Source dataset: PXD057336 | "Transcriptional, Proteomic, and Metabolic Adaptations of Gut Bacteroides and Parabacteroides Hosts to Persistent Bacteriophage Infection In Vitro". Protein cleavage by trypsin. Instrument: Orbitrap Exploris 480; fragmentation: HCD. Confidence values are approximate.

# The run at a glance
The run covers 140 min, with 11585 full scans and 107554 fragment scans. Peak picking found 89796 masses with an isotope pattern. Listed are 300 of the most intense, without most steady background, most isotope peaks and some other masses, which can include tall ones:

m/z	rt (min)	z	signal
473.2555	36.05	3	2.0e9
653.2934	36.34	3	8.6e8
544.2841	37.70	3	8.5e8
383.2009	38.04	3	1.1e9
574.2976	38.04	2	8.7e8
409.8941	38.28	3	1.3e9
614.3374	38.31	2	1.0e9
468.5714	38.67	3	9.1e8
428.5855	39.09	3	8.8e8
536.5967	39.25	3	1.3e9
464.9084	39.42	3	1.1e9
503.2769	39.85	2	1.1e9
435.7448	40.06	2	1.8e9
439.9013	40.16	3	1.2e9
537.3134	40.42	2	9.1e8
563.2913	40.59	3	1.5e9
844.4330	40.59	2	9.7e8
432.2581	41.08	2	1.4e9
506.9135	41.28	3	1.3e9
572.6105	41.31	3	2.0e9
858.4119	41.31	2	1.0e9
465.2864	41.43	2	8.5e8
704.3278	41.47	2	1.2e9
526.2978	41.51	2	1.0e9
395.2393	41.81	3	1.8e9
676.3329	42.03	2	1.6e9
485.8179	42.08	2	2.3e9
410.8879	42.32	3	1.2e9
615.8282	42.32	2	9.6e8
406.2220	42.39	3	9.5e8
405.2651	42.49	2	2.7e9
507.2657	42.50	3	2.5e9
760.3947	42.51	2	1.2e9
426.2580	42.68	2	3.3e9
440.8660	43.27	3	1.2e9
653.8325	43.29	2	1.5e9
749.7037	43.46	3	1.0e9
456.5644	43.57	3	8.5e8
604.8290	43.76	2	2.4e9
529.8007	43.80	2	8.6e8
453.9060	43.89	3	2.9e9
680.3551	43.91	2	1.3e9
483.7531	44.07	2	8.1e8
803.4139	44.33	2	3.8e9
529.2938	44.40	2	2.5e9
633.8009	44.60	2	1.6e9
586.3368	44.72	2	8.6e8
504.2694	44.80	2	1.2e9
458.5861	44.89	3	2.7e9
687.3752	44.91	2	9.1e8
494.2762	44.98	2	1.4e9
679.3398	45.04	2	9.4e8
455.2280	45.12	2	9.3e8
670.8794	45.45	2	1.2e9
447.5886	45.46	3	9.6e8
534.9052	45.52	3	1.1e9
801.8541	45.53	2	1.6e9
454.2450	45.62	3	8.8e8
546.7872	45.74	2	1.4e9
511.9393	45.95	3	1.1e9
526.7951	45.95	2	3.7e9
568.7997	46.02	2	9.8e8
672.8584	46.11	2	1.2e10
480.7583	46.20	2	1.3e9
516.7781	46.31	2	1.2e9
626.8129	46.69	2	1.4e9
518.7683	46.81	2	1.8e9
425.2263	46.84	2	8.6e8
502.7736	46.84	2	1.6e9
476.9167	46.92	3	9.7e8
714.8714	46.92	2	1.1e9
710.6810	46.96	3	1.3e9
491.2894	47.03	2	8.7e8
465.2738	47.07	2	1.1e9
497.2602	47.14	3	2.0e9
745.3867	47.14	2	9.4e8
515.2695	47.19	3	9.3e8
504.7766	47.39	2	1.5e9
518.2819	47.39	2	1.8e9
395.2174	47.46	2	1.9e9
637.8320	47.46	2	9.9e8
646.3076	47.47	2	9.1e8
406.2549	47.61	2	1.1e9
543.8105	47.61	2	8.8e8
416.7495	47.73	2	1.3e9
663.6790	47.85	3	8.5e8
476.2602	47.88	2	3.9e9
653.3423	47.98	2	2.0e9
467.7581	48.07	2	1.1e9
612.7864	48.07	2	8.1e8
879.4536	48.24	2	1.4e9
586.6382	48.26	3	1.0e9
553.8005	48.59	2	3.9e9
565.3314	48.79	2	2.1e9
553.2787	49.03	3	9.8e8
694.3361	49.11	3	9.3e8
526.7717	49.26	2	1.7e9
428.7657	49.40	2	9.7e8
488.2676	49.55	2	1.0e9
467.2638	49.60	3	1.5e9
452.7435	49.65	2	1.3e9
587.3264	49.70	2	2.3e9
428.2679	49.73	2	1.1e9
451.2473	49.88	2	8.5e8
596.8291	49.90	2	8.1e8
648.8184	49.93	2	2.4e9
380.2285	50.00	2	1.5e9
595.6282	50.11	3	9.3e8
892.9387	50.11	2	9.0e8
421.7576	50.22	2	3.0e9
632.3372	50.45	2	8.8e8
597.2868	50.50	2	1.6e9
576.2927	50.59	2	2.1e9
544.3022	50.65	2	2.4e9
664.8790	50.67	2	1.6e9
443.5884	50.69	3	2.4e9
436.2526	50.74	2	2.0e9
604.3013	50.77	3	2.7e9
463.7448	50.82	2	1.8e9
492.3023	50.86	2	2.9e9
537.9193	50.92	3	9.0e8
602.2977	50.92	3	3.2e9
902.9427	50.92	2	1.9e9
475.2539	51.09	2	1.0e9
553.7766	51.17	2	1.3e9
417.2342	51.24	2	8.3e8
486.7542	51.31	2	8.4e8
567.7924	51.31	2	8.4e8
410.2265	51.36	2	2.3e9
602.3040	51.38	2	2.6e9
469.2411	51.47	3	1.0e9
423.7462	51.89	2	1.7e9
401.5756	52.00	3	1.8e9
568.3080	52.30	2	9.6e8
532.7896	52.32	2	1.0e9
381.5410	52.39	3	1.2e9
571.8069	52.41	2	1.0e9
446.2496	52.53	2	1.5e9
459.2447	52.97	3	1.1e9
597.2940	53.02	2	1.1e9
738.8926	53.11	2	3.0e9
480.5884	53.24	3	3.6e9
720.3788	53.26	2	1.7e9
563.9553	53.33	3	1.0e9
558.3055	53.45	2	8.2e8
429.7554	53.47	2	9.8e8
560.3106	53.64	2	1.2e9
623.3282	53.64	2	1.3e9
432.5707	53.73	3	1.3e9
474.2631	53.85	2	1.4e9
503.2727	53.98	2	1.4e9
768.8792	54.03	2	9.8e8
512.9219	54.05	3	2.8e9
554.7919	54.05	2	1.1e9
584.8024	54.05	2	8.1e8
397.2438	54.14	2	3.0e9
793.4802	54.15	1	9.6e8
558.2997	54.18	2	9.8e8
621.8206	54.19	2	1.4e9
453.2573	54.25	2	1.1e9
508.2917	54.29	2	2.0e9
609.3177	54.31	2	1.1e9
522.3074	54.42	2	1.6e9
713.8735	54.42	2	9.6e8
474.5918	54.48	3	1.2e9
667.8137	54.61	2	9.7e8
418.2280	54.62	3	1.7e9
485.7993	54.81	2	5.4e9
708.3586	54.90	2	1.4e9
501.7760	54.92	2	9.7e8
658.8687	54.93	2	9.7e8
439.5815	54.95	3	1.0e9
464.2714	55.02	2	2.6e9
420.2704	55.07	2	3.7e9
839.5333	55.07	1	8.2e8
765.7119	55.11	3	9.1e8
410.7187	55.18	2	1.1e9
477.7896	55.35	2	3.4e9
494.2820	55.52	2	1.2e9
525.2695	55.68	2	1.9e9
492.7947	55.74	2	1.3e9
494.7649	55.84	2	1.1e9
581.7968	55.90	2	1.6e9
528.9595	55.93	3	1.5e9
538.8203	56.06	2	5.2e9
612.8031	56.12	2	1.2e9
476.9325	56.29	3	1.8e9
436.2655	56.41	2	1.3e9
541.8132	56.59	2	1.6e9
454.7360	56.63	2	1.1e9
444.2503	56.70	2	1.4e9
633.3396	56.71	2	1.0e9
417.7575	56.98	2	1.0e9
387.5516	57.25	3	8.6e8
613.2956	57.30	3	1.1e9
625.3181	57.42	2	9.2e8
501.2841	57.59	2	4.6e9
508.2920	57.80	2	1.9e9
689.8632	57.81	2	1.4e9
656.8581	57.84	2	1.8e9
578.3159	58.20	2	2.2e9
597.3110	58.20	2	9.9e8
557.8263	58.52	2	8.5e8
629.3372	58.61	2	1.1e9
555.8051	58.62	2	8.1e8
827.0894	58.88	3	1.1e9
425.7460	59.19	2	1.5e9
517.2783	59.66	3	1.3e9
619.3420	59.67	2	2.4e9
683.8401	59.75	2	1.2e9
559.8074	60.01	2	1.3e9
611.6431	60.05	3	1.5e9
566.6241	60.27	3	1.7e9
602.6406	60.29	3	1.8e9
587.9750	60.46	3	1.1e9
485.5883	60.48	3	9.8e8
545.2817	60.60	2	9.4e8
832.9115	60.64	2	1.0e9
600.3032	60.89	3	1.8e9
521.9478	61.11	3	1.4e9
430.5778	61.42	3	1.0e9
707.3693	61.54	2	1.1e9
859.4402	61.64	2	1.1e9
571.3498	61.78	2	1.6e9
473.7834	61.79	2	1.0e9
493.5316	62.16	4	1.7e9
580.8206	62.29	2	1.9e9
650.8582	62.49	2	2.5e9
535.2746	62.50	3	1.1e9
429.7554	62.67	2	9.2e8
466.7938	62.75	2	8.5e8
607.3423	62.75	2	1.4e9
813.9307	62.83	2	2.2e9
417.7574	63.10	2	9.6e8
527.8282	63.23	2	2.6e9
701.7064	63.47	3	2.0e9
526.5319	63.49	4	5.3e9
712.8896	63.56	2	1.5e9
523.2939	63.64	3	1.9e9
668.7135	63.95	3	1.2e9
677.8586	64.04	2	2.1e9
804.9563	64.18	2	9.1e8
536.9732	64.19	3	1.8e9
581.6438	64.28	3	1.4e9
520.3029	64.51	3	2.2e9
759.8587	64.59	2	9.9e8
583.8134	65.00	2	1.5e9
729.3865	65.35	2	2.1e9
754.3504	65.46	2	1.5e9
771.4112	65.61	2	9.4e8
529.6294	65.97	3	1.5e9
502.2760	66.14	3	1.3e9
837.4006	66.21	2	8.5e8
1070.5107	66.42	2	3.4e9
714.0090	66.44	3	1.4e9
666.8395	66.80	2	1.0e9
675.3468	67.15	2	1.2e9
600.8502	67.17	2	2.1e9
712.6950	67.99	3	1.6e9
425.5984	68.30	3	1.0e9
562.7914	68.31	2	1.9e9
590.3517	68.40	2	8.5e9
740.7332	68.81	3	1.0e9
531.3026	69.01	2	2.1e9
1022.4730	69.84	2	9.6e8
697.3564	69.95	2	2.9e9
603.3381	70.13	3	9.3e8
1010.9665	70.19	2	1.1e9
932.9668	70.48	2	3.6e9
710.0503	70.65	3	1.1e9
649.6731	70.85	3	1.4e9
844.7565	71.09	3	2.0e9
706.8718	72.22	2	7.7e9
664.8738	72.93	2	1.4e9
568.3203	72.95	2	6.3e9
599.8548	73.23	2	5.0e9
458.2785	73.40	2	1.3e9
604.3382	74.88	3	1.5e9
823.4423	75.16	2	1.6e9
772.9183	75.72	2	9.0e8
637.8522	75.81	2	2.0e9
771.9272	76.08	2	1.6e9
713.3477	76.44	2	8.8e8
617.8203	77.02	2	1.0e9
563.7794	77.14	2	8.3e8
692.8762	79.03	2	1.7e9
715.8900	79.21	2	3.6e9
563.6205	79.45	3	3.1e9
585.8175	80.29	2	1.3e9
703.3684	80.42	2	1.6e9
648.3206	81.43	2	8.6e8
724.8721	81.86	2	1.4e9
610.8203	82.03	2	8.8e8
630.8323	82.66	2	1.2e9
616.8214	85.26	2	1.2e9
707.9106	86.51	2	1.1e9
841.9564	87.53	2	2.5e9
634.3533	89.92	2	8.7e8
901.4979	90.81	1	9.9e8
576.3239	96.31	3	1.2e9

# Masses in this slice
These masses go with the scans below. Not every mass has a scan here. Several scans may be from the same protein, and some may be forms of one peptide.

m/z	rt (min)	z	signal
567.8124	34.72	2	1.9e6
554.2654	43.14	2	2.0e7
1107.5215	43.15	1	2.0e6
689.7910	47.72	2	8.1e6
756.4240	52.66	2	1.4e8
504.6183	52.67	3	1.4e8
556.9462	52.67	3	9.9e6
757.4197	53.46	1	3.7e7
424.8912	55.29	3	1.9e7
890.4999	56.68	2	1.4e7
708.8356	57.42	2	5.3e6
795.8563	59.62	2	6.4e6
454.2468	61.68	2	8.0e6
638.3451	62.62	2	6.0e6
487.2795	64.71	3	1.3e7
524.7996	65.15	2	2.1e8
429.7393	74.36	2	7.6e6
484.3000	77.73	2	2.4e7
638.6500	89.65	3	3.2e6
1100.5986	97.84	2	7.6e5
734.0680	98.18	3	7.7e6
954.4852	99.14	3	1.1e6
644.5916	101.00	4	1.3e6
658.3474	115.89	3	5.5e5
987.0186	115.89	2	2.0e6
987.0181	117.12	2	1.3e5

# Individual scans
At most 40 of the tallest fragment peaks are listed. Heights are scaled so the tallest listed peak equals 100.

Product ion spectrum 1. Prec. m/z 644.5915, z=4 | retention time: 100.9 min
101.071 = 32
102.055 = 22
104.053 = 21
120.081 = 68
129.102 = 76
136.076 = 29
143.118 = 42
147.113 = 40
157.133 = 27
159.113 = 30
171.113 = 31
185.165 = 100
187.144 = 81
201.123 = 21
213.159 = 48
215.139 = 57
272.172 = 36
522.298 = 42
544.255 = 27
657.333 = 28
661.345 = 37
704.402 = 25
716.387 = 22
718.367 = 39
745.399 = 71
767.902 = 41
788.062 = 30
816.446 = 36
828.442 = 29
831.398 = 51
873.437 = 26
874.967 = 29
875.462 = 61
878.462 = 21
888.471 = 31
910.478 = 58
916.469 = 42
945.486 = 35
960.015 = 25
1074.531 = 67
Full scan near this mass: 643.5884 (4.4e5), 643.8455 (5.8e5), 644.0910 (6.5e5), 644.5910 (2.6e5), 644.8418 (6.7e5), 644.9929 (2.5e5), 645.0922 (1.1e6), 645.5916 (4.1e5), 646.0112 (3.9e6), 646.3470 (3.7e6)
Sequences that fit: none found

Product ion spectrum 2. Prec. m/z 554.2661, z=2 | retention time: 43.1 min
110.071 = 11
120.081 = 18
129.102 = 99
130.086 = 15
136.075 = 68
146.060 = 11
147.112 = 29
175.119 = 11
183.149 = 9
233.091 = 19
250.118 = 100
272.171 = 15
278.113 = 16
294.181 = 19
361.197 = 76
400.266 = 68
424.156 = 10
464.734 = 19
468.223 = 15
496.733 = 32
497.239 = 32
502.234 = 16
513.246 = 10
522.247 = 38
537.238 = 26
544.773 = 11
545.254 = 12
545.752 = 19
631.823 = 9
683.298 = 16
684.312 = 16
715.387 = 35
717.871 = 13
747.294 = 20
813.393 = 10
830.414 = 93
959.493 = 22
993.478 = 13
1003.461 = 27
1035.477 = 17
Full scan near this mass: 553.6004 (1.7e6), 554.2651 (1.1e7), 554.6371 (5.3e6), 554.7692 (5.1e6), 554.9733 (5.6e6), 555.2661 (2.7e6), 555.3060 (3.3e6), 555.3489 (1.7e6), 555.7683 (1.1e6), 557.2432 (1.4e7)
Sequences that fit:
* NYDGNHLFK: almost certain
Marked peaks: 250.118 [a2], 129.102 [y1-H2O], 830.414 [y7], 136.075 [immonium Y], 715.387 [y6], 497.239 [y8++], 147.112 [y1], 294.181 [y2], 545.752 [precursor-NH3++], 120.081 [immonium F], 278.113 [b2], 130.086 [y1-NH3], 993.478 [y8], 545.254 [precursor-H2O++], 110.071 [immonium H], 424.156 [DGNH internal], 813.393 [y7-NH3]

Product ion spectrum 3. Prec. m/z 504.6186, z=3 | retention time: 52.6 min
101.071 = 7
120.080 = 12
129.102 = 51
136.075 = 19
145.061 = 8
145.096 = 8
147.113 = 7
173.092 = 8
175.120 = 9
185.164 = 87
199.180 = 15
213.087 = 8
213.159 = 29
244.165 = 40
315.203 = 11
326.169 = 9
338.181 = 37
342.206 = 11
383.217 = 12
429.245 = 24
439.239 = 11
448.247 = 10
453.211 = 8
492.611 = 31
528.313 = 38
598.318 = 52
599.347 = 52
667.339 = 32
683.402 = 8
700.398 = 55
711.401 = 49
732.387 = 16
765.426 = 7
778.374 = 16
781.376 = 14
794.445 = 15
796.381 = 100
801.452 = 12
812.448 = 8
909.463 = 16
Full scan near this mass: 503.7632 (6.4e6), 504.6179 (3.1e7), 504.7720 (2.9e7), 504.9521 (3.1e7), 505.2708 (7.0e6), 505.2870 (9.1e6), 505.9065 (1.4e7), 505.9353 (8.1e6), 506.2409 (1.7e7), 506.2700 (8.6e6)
Sequences that fit:
* SGLKPDITTAVNAPK: almost certain
Marked peaks: 700.398 [y7], 599.347 [y6], 598.318 [b6], 129.102 [y1-H2O], 711.401 [b7], 244.165 [y2], 528.313 [y5], 429.245 [y4], 794.445 [b8-H2O], 801.452 [y8], 315.203 [y3], 448.247 [b9-H2O++], 326.169 [PDI internal], 812.448 [b8], 145.061 [b2], 147.113 [y1]
Further peaks fit a co-eluting peptide: VIETIDYR, 2+, precursor 504.77. Ions: 175.120 [y1], 213.159 [b2], 338.181 [y2], 453.211 [y3], 667.339 [y5], 796.381 [y6], 909.463 [y7]

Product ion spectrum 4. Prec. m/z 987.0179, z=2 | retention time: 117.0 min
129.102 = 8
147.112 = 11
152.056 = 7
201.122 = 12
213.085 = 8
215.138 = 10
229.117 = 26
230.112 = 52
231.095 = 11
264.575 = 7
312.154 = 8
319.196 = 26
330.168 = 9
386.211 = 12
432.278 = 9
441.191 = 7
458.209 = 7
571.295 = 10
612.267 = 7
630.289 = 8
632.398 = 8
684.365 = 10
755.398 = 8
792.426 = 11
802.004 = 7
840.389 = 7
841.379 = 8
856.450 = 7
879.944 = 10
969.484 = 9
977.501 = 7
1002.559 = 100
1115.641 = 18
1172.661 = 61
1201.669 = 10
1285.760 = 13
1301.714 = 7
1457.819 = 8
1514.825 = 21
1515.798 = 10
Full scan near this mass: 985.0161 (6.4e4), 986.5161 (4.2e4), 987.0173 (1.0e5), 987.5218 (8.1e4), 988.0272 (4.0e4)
Sequences that fit:
* DLTEGDGLGLPIC[+57.0215]SLIATK: almost certain
Marked peaks: 1002.559 [y9], 1172.661 [y11], 319.196 [y3], 229.117 [b2], 1514.825 [y15], 1115.641 [y10], 1285.760 [y12], 201.122 [a2], 792.426 [y7], 231.095 [TE internal], 147.112 [y1], 215.138 [LT internal], 330.168 [b3], 432.278 [y4], 312.154 [b3-H2O], 1457.819 [y14], 129.102 [y1-H2O], 632.398 [y6], 213.085 [TE-H2O internal], 441.191 [b4-H2O]

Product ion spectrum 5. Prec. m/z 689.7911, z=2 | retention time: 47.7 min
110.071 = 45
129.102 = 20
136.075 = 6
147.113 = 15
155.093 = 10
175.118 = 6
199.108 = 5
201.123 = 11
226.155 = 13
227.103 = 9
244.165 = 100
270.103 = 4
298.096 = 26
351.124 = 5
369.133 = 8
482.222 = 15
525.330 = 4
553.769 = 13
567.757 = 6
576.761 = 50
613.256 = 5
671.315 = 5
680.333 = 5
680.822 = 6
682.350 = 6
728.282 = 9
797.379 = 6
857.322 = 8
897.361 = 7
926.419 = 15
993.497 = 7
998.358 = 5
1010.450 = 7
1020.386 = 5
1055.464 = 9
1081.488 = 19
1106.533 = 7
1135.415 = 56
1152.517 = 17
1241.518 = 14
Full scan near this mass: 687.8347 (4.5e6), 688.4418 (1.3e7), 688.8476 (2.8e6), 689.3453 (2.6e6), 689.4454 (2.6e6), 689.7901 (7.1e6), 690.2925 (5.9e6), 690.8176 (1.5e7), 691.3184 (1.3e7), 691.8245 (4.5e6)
Sequences that fit:
* HC[+57.0215]AIMDEYDPK: almost certain
Marked peaks: 244.165 [y2], 1135.415 [b9], 110.071 [immonium H], 298.096 [b2], 129.102 [y1-H2O], 1081.488 [y9], 147.113 [y1], 482.222 [b4], 1241.518 [y10], 226.155 [y2-H2O], 728.282 [b6], 369.133 [b3], 857.322 [b7], 897.361 [y7], 1010.450 [y8], 136.075 [immonium Y], 613.256 [b5], 351.124 [b3-H2O], 1020.386 [b8], 270.103 [a2]

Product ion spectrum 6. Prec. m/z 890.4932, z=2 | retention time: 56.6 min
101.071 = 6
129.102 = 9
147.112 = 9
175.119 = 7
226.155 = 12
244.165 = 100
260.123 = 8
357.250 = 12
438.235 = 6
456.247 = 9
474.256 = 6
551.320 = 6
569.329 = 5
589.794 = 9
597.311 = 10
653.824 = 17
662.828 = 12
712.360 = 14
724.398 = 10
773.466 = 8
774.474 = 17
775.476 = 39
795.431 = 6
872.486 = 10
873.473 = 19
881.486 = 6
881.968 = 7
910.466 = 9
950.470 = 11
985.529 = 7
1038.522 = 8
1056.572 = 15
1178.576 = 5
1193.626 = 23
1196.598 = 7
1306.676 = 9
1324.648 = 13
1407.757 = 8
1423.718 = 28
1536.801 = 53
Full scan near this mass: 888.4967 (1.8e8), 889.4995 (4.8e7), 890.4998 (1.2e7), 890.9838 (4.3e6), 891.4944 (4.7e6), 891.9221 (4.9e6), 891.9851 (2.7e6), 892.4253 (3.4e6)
Sequences that fit:
* SATITLHADQGTQVIPK: highly likely
Marked peaks: 244.165 [y2], 1536.801 [b15], 1423.718 [b14], 1193.626 [y11], 653.824 [b13-H2O++], 1056.572 [y10], 712.360 [b14++], 1324.648 [b13], 226.155 [y2-H2O], 357.250 [y3], 662.828 [b13++], 597.311 [y11++], 724.398 [b7], 129.102 [y1-H2O], 910.466 [b9], 456.247 [b5-H2O], 589.794 [b12-H2O++], 147.112 [y1], 260.123 [b3], 1407.757 [y13], 1038.522 [b10], 985.529 [y9], 881.968 [precursor-NH3++], 1196.598 [b12], 795.431 [b8], 881.486 [precursor-H2O++], 101.071 [immonium Q], 474.256 [b5], 1178.576 [b12-H2O], 569.329 [b6-H2O]

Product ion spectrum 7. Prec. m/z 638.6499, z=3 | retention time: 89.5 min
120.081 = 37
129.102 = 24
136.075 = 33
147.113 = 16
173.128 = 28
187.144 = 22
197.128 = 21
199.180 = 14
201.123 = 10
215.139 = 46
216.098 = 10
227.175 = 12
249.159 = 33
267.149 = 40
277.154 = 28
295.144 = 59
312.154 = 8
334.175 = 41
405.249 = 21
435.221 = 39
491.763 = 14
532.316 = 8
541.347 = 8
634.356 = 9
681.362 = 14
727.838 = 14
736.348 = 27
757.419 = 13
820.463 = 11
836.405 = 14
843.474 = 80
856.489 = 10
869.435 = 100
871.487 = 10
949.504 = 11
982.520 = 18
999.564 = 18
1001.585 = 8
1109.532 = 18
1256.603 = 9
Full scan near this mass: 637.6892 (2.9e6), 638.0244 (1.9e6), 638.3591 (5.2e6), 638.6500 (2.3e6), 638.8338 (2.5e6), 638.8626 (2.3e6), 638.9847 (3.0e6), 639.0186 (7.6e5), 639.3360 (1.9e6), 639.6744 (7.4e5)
Sequences that fit:
* EISINTFC[+57.0215]ESVMDKIK: almost certain
Marked peaks: 215.139 [a2], 120.081 [immonium F], 736.348 [y12++], 129.102 [y1-H2O], 1109.532 [y9], 147.113 [y1], 836.405 [y14++], 727.838 [y12-NH3++], 820.463 [y7], 949.504 [y8], 1256.603 [y10], 634.356 [y5], 312.154 [b3-H2O]

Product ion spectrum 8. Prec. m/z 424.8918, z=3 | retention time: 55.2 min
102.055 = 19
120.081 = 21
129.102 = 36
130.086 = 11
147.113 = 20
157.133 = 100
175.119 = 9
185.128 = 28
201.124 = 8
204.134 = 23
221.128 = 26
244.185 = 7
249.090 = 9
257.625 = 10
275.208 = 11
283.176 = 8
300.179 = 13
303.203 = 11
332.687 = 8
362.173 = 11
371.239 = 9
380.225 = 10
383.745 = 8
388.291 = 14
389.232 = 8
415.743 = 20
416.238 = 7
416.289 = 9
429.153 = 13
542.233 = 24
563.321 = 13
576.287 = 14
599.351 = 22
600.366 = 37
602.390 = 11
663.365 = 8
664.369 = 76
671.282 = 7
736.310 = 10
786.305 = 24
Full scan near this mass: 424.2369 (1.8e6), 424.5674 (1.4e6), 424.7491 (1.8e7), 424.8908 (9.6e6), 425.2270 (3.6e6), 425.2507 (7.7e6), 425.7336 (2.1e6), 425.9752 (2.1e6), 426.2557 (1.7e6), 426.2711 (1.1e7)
Sequences that fit:
* C[+39.9949]REIEDVIKK: more likely than not
Marked peaks: 129.102 [y1-H2O], 786.305 [b6], 542.233 [b4], 147.113 [y1], 102.055 [immonium E], 388.291 [y3], 429.153 [b3], 130.086 [y1-NH3], 275.208 [y2], 602.390 [y5], 671.282 [b5], 244.185 [y4++]

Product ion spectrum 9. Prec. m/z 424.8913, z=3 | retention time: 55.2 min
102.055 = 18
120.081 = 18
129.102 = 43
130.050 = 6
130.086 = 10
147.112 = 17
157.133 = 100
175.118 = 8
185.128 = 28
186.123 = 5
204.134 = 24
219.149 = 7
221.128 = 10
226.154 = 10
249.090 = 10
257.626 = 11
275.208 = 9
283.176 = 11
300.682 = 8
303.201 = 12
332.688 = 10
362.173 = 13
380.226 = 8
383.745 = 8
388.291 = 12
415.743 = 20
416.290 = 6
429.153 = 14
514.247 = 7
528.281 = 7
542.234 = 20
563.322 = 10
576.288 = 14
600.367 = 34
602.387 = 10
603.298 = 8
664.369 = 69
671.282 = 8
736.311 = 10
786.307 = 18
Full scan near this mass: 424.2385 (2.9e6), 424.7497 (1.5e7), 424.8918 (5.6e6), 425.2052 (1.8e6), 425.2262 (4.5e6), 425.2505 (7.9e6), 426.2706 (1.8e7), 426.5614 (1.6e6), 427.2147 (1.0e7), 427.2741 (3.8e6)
Sequences that fit:
* C[+39.9949]REIEDVIKK: more likely than not
Marked peaks: 129.102 [y1-H2O], 542.234 [b4], 786.307 [b6], 102.055 [immonium E], 147.112 [y1], 429.153 [b3], 388.291 [y3], 602.387 [y5], 130.086 [y1-NH3], 275.208 [y2], 671.282 [b5], 514.247 [a4]

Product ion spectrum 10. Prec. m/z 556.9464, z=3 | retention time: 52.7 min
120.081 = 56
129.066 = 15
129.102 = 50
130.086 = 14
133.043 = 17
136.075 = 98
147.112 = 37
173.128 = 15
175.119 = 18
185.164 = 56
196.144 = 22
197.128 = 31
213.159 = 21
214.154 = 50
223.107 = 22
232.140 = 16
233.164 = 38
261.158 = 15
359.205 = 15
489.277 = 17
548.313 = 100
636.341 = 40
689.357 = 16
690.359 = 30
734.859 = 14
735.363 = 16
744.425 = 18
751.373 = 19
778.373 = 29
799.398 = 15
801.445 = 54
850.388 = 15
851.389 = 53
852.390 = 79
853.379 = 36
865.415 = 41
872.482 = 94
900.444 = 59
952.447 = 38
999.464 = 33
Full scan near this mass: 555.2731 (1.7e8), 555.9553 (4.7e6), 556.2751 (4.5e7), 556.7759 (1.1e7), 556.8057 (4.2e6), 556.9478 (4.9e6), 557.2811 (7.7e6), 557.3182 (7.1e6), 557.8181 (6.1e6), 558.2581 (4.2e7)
Sequences that fit:
* LSC[+57.0215]LTLKDESYPSR: highly likely
Marked peaks: 136.075 [immonium Y], 853.379 [y7], 778.373 [y13++], 175.119 [y1], 133.043 [immonium C(cam)], 735.363 [y12++ M+1], 359.205 [y3], 173.128 [a2], 734.859 [y12++]

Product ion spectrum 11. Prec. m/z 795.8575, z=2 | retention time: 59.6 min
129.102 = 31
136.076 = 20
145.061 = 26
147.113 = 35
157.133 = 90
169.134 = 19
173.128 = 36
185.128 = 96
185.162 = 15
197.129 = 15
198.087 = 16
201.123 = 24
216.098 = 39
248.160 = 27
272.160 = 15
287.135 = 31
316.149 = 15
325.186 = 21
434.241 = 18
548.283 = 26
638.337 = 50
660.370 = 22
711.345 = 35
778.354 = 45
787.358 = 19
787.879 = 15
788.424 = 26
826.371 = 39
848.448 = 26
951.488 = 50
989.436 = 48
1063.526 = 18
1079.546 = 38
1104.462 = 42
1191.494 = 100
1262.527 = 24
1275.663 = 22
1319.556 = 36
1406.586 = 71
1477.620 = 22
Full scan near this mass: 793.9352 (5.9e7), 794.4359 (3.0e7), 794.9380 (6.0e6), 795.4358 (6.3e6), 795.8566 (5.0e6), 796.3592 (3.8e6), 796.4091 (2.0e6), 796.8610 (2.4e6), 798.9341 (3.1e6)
Sequences that fit:
* IASGASDYDYNWTK: almost certain
Marked peaks: 1191.494 [y9], 185.128 [b2], 157.133 [a2], 1406.586 [y12], 989.436 [y7], 1104.462 [y8], 216.098 [ASG internal], 826.371 [y6], 1319.556 [y11], 147.113 [y1], 711.345 [y5], 287.135 [ASGA internal], 129.102 [y1-H2O], 248.160 [y2], 548.283 [y4], 145.061 [SG internal], 1262.527 [y10], 1477.620 [y13], 136.076 [immonium Y], 434.241 [y3], 198.087 [ASG-H2O internal], 272.160 [b3]

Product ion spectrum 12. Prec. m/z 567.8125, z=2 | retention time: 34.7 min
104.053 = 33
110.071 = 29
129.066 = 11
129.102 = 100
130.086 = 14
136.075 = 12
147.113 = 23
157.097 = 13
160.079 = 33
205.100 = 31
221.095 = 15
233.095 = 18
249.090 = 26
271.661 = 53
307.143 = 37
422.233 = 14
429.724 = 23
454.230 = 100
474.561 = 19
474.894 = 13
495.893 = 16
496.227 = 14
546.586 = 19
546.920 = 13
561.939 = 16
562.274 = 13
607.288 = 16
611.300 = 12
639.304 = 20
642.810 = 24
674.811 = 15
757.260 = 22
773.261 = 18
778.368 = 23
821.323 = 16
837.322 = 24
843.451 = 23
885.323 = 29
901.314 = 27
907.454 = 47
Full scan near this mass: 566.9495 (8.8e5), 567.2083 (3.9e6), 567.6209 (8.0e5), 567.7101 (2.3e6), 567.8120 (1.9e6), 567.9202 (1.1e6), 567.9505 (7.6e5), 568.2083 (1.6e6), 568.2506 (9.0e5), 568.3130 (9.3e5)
Sequences that fit:
* KVPM[+15.9949]VSATASK: about even
Marked peaks: 454.230 [y9++], 129.102 [y1-H2O], 907.454 [y9], 104.053 [immonium M], 147.113 [y1], 422.233 [y9-CH4SO++], 130.086 [y1-NH3]

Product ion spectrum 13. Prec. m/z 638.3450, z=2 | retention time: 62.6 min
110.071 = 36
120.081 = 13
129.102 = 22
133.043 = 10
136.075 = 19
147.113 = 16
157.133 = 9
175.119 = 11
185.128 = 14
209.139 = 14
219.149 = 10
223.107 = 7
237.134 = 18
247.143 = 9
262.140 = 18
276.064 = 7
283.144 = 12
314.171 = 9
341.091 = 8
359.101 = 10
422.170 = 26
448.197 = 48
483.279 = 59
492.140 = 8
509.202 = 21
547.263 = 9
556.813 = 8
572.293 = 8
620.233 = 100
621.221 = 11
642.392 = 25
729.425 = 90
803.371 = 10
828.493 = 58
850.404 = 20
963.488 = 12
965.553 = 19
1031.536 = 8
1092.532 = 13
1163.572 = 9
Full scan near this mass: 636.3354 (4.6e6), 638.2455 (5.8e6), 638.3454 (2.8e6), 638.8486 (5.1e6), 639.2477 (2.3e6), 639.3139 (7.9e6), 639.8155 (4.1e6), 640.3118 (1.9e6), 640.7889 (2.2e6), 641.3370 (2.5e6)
Sequences that fit: no peptide assigned

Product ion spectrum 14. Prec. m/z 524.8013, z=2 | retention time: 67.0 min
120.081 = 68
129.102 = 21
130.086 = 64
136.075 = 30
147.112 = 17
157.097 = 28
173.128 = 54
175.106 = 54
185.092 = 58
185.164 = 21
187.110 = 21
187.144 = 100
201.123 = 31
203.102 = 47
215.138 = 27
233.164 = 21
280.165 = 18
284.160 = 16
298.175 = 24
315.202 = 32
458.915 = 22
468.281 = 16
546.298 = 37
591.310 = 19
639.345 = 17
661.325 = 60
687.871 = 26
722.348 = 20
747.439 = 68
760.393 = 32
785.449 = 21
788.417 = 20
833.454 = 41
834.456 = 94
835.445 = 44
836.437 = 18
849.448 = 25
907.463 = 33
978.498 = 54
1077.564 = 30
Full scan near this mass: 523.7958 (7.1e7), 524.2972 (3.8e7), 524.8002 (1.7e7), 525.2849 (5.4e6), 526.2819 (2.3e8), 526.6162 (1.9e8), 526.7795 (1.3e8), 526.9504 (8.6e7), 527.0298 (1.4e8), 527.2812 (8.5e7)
Sequences that fit: none found

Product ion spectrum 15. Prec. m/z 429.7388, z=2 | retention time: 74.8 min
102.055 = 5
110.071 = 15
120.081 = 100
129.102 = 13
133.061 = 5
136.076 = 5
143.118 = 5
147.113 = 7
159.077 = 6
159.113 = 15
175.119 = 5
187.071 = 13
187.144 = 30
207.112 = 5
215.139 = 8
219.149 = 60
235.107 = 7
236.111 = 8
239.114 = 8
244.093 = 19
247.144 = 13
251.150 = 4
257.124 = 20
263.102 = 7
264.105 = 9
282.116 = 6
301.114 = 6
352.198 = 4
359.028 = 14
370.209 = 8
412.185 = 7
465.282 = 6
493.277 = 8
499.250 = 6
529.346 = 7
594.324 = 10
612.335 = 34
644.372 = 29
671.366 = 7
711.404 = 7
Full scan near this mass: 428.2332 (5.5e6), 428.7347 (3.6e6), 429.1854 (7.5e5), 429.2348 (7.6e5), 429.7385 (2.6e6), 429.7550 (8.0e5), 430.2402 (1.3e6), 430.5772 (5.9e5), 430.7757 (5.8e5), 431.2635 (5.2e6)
Sequences that fit:
* FVLELHT: almost certain
Marked peaks: 120.081 [immonium F], 219.149 [a2], 612.335 [y5], 257.124 [y2], 110.071 [immonium H], 247.144 [b2], 594.324 [y5-H2O], 493.277 [LELH internal], 370.209 [y3], 239.114 [y2-H2O], 711.404 [y6], 499.250 [y4], 102.055 [y1-H2O], 251.150 [LH internal], 352.198 [y3-H2O]

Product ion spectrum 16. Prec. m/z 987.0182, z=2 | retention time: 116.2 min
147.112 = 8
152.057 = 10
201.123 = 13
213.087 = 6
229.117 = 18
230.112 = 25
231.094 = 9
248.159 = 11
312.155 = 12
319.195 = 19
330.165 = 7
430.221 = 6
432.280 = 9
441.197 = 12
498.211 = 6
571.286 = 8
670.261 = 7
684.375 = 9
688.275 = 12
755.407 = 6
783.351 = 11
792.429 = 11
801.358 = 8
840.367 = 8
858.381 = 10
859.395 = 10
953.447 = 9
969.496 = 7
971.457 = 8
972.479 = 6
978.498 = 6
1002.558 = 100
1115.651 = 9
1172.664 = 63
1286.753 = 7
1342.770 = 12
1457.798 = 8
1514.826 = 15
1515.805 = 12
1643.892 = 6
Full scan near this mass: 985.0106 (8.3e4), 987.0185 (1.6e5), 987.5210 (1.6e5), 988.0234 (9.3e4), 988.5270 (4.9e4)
Same precursor as scan 4. The peaks in common include that scan's y3, y4, y7, y9, y10, y11, y14 and y15.
Sequences that fit:
* DLTEGDGLGLPIC[+57.0215]SLIATK: almost certain
Marked peaks: 1002.558 [y9], 1172.664 [y11], 319.195 [y3], 229.117 [b2], 1514.826 [y15], 201.123 [a2], 1342.770 [y13], 441.197 [b4-H2O], 312.155 [b3-H2O], 688.275 [b7], 248.159 [y2], 792.429 [y7], 783.351 [b8-H2O], 858.381 [b9], 1115.651 [y10], 953.447 [b10-H2O], 432.280 [y4], 684.375 [PIC[+57.0215]SLI internal], 1457.798 [y14], 571.286 [PIC[+57.0215]SL internal], 840.367 [b9-H2O], 801.358 [b8], 971.457 [b10], 147.112 [y1], 330.165 [b3], 670.261 [b7-H2O], 978.498 [precursor-NH3++]

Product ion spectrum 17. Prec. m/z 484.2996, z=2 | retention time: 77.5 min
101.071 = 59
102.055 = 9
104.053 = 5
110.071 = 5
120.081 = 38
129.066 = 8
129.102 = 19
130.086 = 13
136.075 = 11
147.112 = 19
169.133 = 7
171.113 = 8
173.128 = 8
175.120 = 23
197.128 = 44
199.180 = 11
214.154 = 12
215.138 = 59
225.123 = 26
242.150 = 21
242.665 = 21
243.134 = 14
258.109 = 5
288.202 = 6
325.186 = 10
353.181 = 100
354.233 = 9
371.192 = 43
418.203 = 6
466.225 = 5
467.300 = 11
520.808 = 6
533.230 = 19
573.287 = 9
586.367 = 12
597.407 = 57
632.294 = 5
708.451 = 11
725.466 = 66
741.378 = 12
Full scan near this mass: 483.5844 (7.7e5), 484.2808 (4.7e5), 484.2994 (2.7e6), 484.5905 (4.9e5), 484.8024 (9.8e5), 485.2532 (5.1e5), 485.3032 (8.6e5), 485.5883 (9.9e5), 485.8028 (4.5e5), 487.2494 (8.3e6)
Sequences that fit:
* ELQIPVLR: almost certain
Marked peaks: 353.181 [b3-H2O], 725.466 [y6], 215.138 [a2], 101.071 [immonium Q], 597.407 [y5], 197.128 [PV internal], 371.192 [b3], 225.123 [b2-H2O], 175.120 [y1], 242.665 [y4++], 242.150 [LQ internal], 243.134 [b2], 214.154 [LQ-CO internal], 467.300 [y4-NH3], 102.055 [a1], 169.133 [PV-CO internal], 288.202 [y2]

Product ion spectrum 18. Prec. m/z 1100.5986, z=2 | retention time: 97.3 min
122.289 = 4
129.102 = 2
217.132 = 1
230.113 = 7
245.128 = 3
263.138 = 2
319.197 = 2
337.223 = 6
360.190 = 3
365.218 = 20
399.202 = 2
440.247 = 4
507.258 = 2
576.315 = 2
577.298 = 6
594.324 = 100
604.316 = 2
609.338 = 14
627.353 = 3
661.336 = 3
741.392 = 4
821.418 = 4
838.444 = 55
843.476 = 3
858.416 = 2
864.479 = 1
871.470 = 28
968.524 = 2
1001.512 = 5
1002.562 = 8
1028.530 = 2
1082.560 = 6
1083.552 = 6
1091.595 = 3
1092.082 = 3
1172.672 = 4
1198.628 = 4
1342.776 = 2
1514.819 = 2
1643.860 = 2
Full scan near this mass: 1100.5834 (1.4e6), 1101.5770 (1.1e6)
Relative to scan 16, the neutral mass is about 227.16 Da heavier. Shared peaks include scan 16's y3, y9, y11, y13 and y15. Shifted by that mass: scan 16's b8 to 1028.530 (b10 here), b10 to 1198.628 (b12 here).
Sequences that fit:
* VKDLTEGDGLGLPIC[+57.0215]SLIATK: highly likely
Marked peaks: 1002.562 [y9], 1198.628 [b12], 1172.672 [y11], 1092.082 [precursor-NH3++], 1091.595 [precursor-H2O++], 1514.819 [y15], 129.102 [y1-H2O], 1028.530 [b10], 319.197 [y3], 858.416 [b8], 1342.776 [y13], 1643.860 [y16]

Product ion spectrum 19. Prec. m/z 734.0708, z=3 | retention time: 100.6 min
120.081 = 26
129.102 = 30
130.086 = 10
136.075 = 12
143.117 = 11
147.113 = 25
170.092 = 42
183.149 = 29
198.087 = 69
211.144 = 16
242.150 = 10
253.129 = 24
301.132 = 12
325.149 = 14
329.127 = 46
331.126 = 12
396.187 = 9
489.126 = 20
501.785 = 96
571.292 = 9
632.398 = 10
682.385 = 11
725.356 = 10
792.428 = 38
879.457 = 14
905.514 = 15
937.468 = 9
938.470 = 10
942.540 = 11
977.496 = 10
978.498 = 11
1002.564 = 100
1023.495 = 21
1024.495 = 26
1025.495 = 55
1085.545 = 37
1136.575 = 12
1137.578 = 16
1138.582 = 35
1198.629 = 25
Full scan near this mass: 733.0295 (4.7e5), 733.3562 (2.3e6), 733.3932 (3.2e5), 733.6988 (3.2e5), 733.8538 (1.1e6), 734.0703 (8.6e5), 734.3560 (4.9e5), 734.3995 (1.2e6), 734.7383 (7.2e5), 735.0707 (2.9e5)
Relative to scan 16, this peptide measures about 227.17 Da heavier. Shared peaks include scan 16's y1, y7 and y9. Shifted by that mass: that scan's b9 to 1085.545 (b11 here), b10 to 1198.629 (b12 here).
Sequences that fit:
* VKDLTEGDGLGLPIC[+57.0215]SLIATK: highly likely
Marked peaks: 1002.564 [y9], 501.785 [y9++], 792.428 [y7], 1085.545 [b11], 129.102 [y1-H2O], 147.113 [y1], 1198.629 [b12], 211.144 [b2-NH3], 905.514 [y8], 978.498 [y19-NH3++], 130.086 [y1-NH3], 632.398 [y6], 571.292 [PIC[+57.0215]SL internal]

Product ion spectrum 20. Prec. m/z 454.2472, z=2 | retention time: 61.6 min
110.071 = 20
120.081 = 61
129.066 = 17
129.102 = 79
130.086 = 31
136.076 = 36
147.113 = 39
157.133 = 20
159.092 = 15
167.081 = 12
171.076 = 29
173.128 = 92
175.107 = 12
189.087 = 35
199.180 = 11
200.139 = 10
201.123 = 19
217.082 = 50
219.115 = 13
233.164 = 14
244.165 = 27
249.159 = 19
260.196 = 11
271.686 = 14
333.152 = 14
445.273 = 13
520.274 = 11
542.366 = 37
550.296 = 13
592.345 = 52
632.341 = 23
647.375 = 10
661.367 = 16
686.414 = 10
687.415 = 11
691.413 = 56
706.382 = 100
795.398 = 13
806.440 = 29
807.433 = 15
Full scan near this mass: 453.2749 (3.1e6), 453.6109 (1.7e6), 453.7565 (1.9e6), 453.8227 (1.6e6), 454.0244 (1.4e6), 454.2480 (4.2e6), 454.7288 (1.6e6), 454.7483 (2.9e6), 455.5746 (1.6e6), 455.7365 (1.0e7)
Sequences that fit:
* TDVFNALK: almost certain
Marked peaks: 129.102 [y1-H2O], 120.081 [immonium F], 691.413 [y6], 592.345 [y5], 217.082 [b2], 147.113 [y1], 189.087 [a2], 130.086 [y1-NH3], 806.440 [y7], 445.273 [y4], 260.196 [y2]

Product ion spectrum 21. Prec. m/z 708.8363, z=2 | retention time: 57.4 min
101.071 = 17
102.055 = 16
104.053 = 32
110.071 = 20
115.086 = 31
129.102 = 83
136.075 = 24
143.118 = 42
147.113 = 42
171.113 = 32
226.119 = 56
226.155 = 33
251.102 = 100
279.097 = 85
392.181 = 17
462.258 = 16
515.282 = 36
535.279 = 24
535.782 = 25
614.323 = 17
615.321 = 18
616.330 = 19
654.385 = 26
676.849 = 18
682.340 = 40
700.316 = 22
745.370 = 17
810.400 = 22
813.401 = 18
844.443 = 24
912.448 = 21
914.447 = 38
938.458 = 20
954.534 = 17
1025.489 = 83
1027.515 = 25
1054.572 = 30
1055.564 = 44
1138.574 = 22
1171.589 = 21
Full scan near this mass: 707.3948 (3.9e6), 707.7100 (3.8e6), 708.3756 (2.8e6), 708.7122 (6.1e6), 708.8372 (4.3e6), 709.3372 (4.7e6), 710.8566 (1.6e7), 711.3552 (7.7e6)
Sequences that fit:
* MNGSLTLDSSYTK: almost certain
Marked peaks: 129.102 [y1-H2O], 147.113 [y1], 914.447 [y8], 104.053 [immonium M], 136.075 [immonium Y], 700.316 [y6], 1171.589 [y11], 813.401 [y7]
Further peaks fit a co-eluting peptide: AVETPKVVETPQVETPKAEA, 3+, precursor 708.38. Ions: 171.113 [b2], 515.282 [y5], 616.330 [y6], 745.370 [y7], 844.443 [y8]

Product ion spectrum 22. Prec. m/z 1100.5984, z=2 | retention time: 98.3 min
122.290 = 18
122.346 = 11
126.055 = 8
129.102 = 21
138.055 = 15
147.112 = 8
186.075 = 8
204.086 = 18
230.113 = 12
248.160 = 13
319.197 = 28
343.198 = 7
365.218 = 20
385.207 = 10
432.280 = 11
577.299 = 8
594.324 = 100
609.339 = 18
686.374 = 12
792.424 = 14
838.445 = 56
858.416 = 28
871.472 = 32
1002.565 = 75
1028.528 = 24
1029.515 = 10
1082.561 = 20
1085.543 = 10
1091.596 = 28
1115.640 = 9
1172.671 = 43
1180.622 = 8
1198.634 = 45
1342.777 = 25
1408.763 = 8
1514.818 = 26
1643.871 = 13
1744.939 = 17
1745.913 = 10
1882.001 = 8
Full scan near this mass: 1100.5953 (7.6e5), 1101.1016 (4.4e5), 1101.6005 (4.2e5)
The same precursor as scan 18. Shared peaks include scan 18's b10, b12, y3, y9, y11, y13, y15 and y16.
Sequences that fit:
* VKDLTEGDGLGLPIC[+57.0215]SLIATK: almost certain
Marked peaks: 1002.565 [y9], 1198.634 [b12], 1172.671 [y11], 319.197 [y3], 1091.596 [precursor-H2O++], 858.416 [b8], 1514.818 [y15], 1342.777 [y13], 1028.528 [b10], 129.102 [y1-H2O], 1744.939 [y17], 792.424 [y7], 1643.871 [y16], 248.160 [y2], 686.374 [b6], 432.280 [y4], 1085.543 [b11], 1115.640 [y10], 147.112 [y1], 1408.763 [b14], 1180.622 [b12-H2O], 1882.001 [b18], 343.198 [b3]

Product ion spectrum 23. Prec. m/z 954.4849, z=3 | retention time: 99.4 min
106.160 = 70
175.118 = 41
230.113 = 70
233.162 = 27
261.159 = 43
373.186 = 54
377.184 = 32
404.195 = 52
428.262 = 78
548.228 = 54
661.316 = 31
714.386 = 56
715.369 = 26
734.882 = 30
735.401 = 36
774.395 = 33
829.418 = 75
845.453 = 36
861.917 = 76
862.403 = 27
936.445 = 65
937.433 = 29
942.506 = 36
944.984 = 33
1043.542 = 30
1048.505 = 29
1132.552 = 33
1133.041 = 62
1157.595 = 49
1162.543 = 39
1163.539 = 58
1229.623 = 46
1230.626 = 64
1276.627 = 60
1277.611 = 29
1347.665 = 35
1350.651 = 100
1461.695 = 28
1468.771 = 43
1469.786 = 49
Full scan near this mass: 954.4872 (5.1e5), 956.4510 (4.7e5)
Sequences that fit:
* TQFIQNISAQMEPTLNTLDGTQPGVR with an M+2 precursor: highly likely
Marked peaks: 428.262 [y4], 829.418 [y8], 230.113 [b2], 714.386 [y7], 1469.786 [y14 M+1], 1157.595 [y11], 1468.771 [y14], 175.118 [y1], 942.506 [y9], 845.453 [b7], 377.184 [b3], 1043.542 [y10], 734.882 [y14++]

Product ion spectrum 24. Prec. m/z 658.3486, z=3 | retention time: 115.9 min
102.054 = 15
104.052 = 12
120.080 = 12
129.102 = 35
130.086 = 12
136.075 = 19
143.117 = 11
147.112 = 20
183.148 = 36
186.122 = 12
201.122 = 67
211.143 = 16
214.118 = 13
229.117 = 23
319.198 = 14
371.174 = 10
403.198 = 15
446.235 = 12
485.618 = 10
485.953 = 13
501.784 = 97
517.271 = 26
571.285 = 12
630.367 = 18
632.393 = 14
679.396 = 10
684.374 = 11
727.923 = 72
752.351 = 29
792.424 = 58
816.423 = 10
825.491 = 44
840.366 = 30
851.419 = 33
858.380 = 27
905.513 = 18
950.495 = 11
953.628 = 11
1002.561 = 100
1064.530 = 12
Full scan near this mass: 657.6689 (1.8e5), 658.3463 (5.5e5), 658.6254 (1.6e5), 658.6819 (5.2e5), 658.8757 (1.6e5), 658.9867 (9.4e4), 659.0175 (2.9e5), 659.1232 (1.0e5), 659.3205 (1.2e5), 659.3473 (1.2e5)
Same neutral mass as scan 16, in a different charge state and at about the same time. Shared peaks include that scan's b2, b9, y1, y3, y7 and y9.
Sequences that fit:
* DLTEGDGLGLPIC[+57.0215]SLIATK: highly likely
Marked peaks: 1002.561 [y9], 501.784 [y9++], 201.122 [a2], 792.424 [y7], 183.148 [LP-CO internal], 129.102 [y1-H2O], 840.366 [b9-H2O], 858.380 [b9], 229.117 [b2], 147.112 [y1], 905.513 [y8], 211.143 [LP internal], 102.054 [immonium E], 319.198 [y3], 632.393 [y6], 130.086 [y1-NH3], 571.285 [PIC[+57.0215]SL internal], 684.374 [PIC[+57.0215]SLI internal], 371.174 [PIC[+57.0215] internal]

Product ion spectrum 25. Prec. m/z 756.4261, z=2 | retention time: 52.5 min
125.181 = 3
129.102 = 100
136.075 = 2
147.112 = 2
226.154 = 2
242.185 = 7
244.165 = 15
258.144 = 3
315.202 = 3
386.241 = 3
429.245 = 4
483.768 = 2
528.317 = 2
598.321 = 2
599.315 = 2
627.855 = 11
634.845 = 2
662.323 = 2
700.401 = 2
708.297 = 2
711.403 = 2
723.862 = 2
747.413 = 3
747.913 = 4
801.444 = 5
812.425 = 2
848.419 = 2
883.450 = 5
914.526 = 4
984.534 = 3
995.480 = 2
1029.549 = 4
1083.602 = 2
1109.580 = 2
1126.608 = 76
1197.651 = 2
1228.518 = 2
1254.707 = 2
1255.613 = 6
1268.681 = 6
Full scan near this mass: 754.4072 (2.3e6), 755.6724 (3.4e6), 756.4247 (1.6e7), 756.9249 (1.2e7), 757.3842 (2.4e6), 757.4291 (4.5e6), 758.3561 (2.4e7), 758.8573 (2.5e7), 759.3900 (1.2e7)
The same neutral mass as scan 3, at another charge and at about the same time. Shared peaks include scan 3's b7, y1, y2, y3, y4, y5, y7 and y8.
Sequences that fit:
* SGLKPDITTAVNAPK: almost certain
Marked peaks: 129.102 [y1-H2O], 1126.608 [y11], 244.165 [y2], 627.855 [y12++], 242.185 [LK internal], 1268.681 [b13], 801.444 [y8], 747.913 [precursor-NH3++], 429.245 [y4], 1029.549 [y10], 914.526 [y9], 258.144 [b3], 315.202 [y3], 984.534 [b10], 386.241 [b4], 747.413 [precursor-H2O++], 1083.602 [b11], 483.768 [b10-H2O++], 1109.580 [y11-NH3], 1254.707 [y12], 711.403 [b7], 226.154 [y2-H2O], 147.112 [y1], 634.845 [b13++], 598.321 [b6], 700.401 [y7], 1197.651 [b12], 528.317 [y5]

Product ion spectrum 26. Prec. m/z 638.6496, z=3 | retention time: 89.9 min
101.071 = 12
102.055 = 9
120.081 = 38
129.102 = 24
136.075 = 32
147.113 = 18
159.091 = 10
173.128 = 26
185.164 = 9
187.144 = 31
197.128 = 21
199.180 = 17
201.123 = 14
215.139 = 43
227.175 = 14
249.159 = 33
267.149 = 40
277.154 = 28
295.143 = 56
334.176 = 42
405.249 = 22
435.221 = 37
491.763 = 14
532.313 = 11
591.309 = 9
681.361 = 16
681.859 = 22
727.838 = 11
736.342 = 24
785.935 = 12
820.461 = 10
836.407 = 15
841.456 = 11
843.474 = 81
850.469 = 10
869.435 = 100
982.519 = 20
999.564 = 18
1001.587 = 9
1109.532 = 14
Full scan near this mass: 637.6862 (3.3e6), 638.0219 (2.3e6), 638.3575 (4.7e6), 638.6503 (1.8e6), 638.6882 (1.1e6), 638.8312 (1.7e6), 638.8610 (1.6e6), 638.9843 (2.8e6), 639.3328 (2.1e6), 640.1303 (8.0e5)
The same precursor as scan 7 and at about the same time. Recurring here: that scan's y1, y7, y9, y12++ and y14++.
Sequences that fit:
* EISINTFC[+57.0215]ESVMDKIK: highly likely
Marked peaks: 215.139 [a2], 120.081 [immonium F], 736.342 [y12++], 129.102 [y1-H2O], 147.113 [y1], 836.407 [y14++], 1109.532 [y9], 727.838 [y12-NH3++], 820.461 [y7], 102.055 [a1]

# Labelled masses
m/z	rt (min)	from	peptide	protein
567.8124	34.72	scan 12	KVPM[+15.9949]VSATASK (uncertain)	non-reducing end alpha-L-arabinofuranosidase (A0AB37M4U7), if the peptide is right
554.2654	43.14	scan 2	NYDGNHLFK	non-reducing end alpha-L-arabinofuranosidase (A0AB37M4U7)
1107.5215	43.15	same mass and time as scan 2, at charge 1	NYDGNHLFK	non-reducing end alpha-L-arabinofuranosidase (A0AB37M4U7)
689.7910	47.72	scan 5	HC[+57.0215]AIMDEYDPK	non-reducing end alpha-L-arabinofuranosidase (A0AB37M4U7)
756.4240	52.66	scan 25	SGLKPDITTAVNAPK	histidine kinase (A0A3E4IQN0)
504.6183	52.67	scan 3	SGLKPDITTAVNAPK	histidine kinase (A0A3E4IQN0)
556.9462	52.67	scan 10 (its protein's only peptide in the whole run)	LSC[+57.0215]LTLKDESYPSR	Uncharacterized protein (A0A6N2WSK3) (rests on one peptide)
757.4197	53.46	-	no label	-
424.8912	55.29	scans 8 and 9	C[+39.9949]REIEDVIKK (uncertain)	non-reducing end alpha-L-arabinofuranosidase (A0AB37M4U7), if the peptide is right
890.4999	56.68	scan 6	SATITLHADQGTQVIPK	non-reducing end alpha-L-arabinofuranosidase (A0AB37M4U7)
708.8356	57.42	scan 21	MNGSLTLDSSYTK	histidine kinase (A0A3E4IQN0)
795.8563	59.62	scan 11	IASGASDYDYNWTK	non-reducing end alpha-L-arabinofuranosidase (A0AB37M4U7)
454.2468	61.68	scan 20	TDVFNALK	non-reducing end alpha-L-arabinofuranosidase (A0AB37M4U7)
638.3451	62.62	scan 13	no label	-
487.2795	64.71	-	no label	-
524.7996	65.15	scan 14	no label	-
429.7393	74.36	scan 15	FVLELHT	histidine kinase (A0A3E4IQN0)
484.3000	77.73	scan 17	ELQIPVLR	non-reducing end alpha-L-arabinofuranosidase (A0AB37M4U7)
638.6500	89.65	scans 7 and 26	EISINTFC[+57.0215]ESVMDKIK	histidine kinase (A0A3E4IQN0)
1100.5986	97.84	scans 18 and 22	VKDLTEGDGLGLPIC[+57.0215]SLIATK	histidine kinase (A0A3E4IQN0)
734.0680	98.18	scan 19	VKDLTEGDGLGLPIC[+57.0215]SLIATK	histidine kinase (A0A3E4IQN0)
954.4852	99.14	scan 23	TQFIQNISAQMEPTLNTLDGTQPGVR with an M+2 precursor	histidine kinase (A0A3E4IQN0)
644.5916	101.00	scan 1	no label	-
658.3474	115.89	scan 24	DLTEGDGLGLPIC[+57.0215]SLIATK	histidine kinase (A0A3E4IQN0)
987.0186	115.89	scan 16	DLTEGDGLGLPIC[+57.0215]SLIATK	histidine kinase (A0A3E4IQN0)
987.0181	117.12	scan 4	DLTEGDGLGLPIC[+57.0215]SLIATK	histidine kinase (A0A3E4IQN0)

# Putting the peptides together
- Scans 2, 5, 6, 11, 17 and 20: 6 peptides of non-reducing end alpha-L-arabinofuranosidase (DWZ32_19475, A0AB37M4U7, Bacteroides intestinalis). These scans cover residues 23-39, 73-88, 221-243 and 298-308 of its 514 residues. Scans 8, 9 and 12 may belong here too.
- Scans 3, 4, 7, 15, 16, 18, 19, 21, 22, 23, 24, 25 and 26: 7 peptides of histidine kinase (DWZ32_02220, A0A3E4IQN0, Bacteroides intestinalis). These scans cover residues 308-333, 360-390, 459-492 and 496-502 of its 502 residues.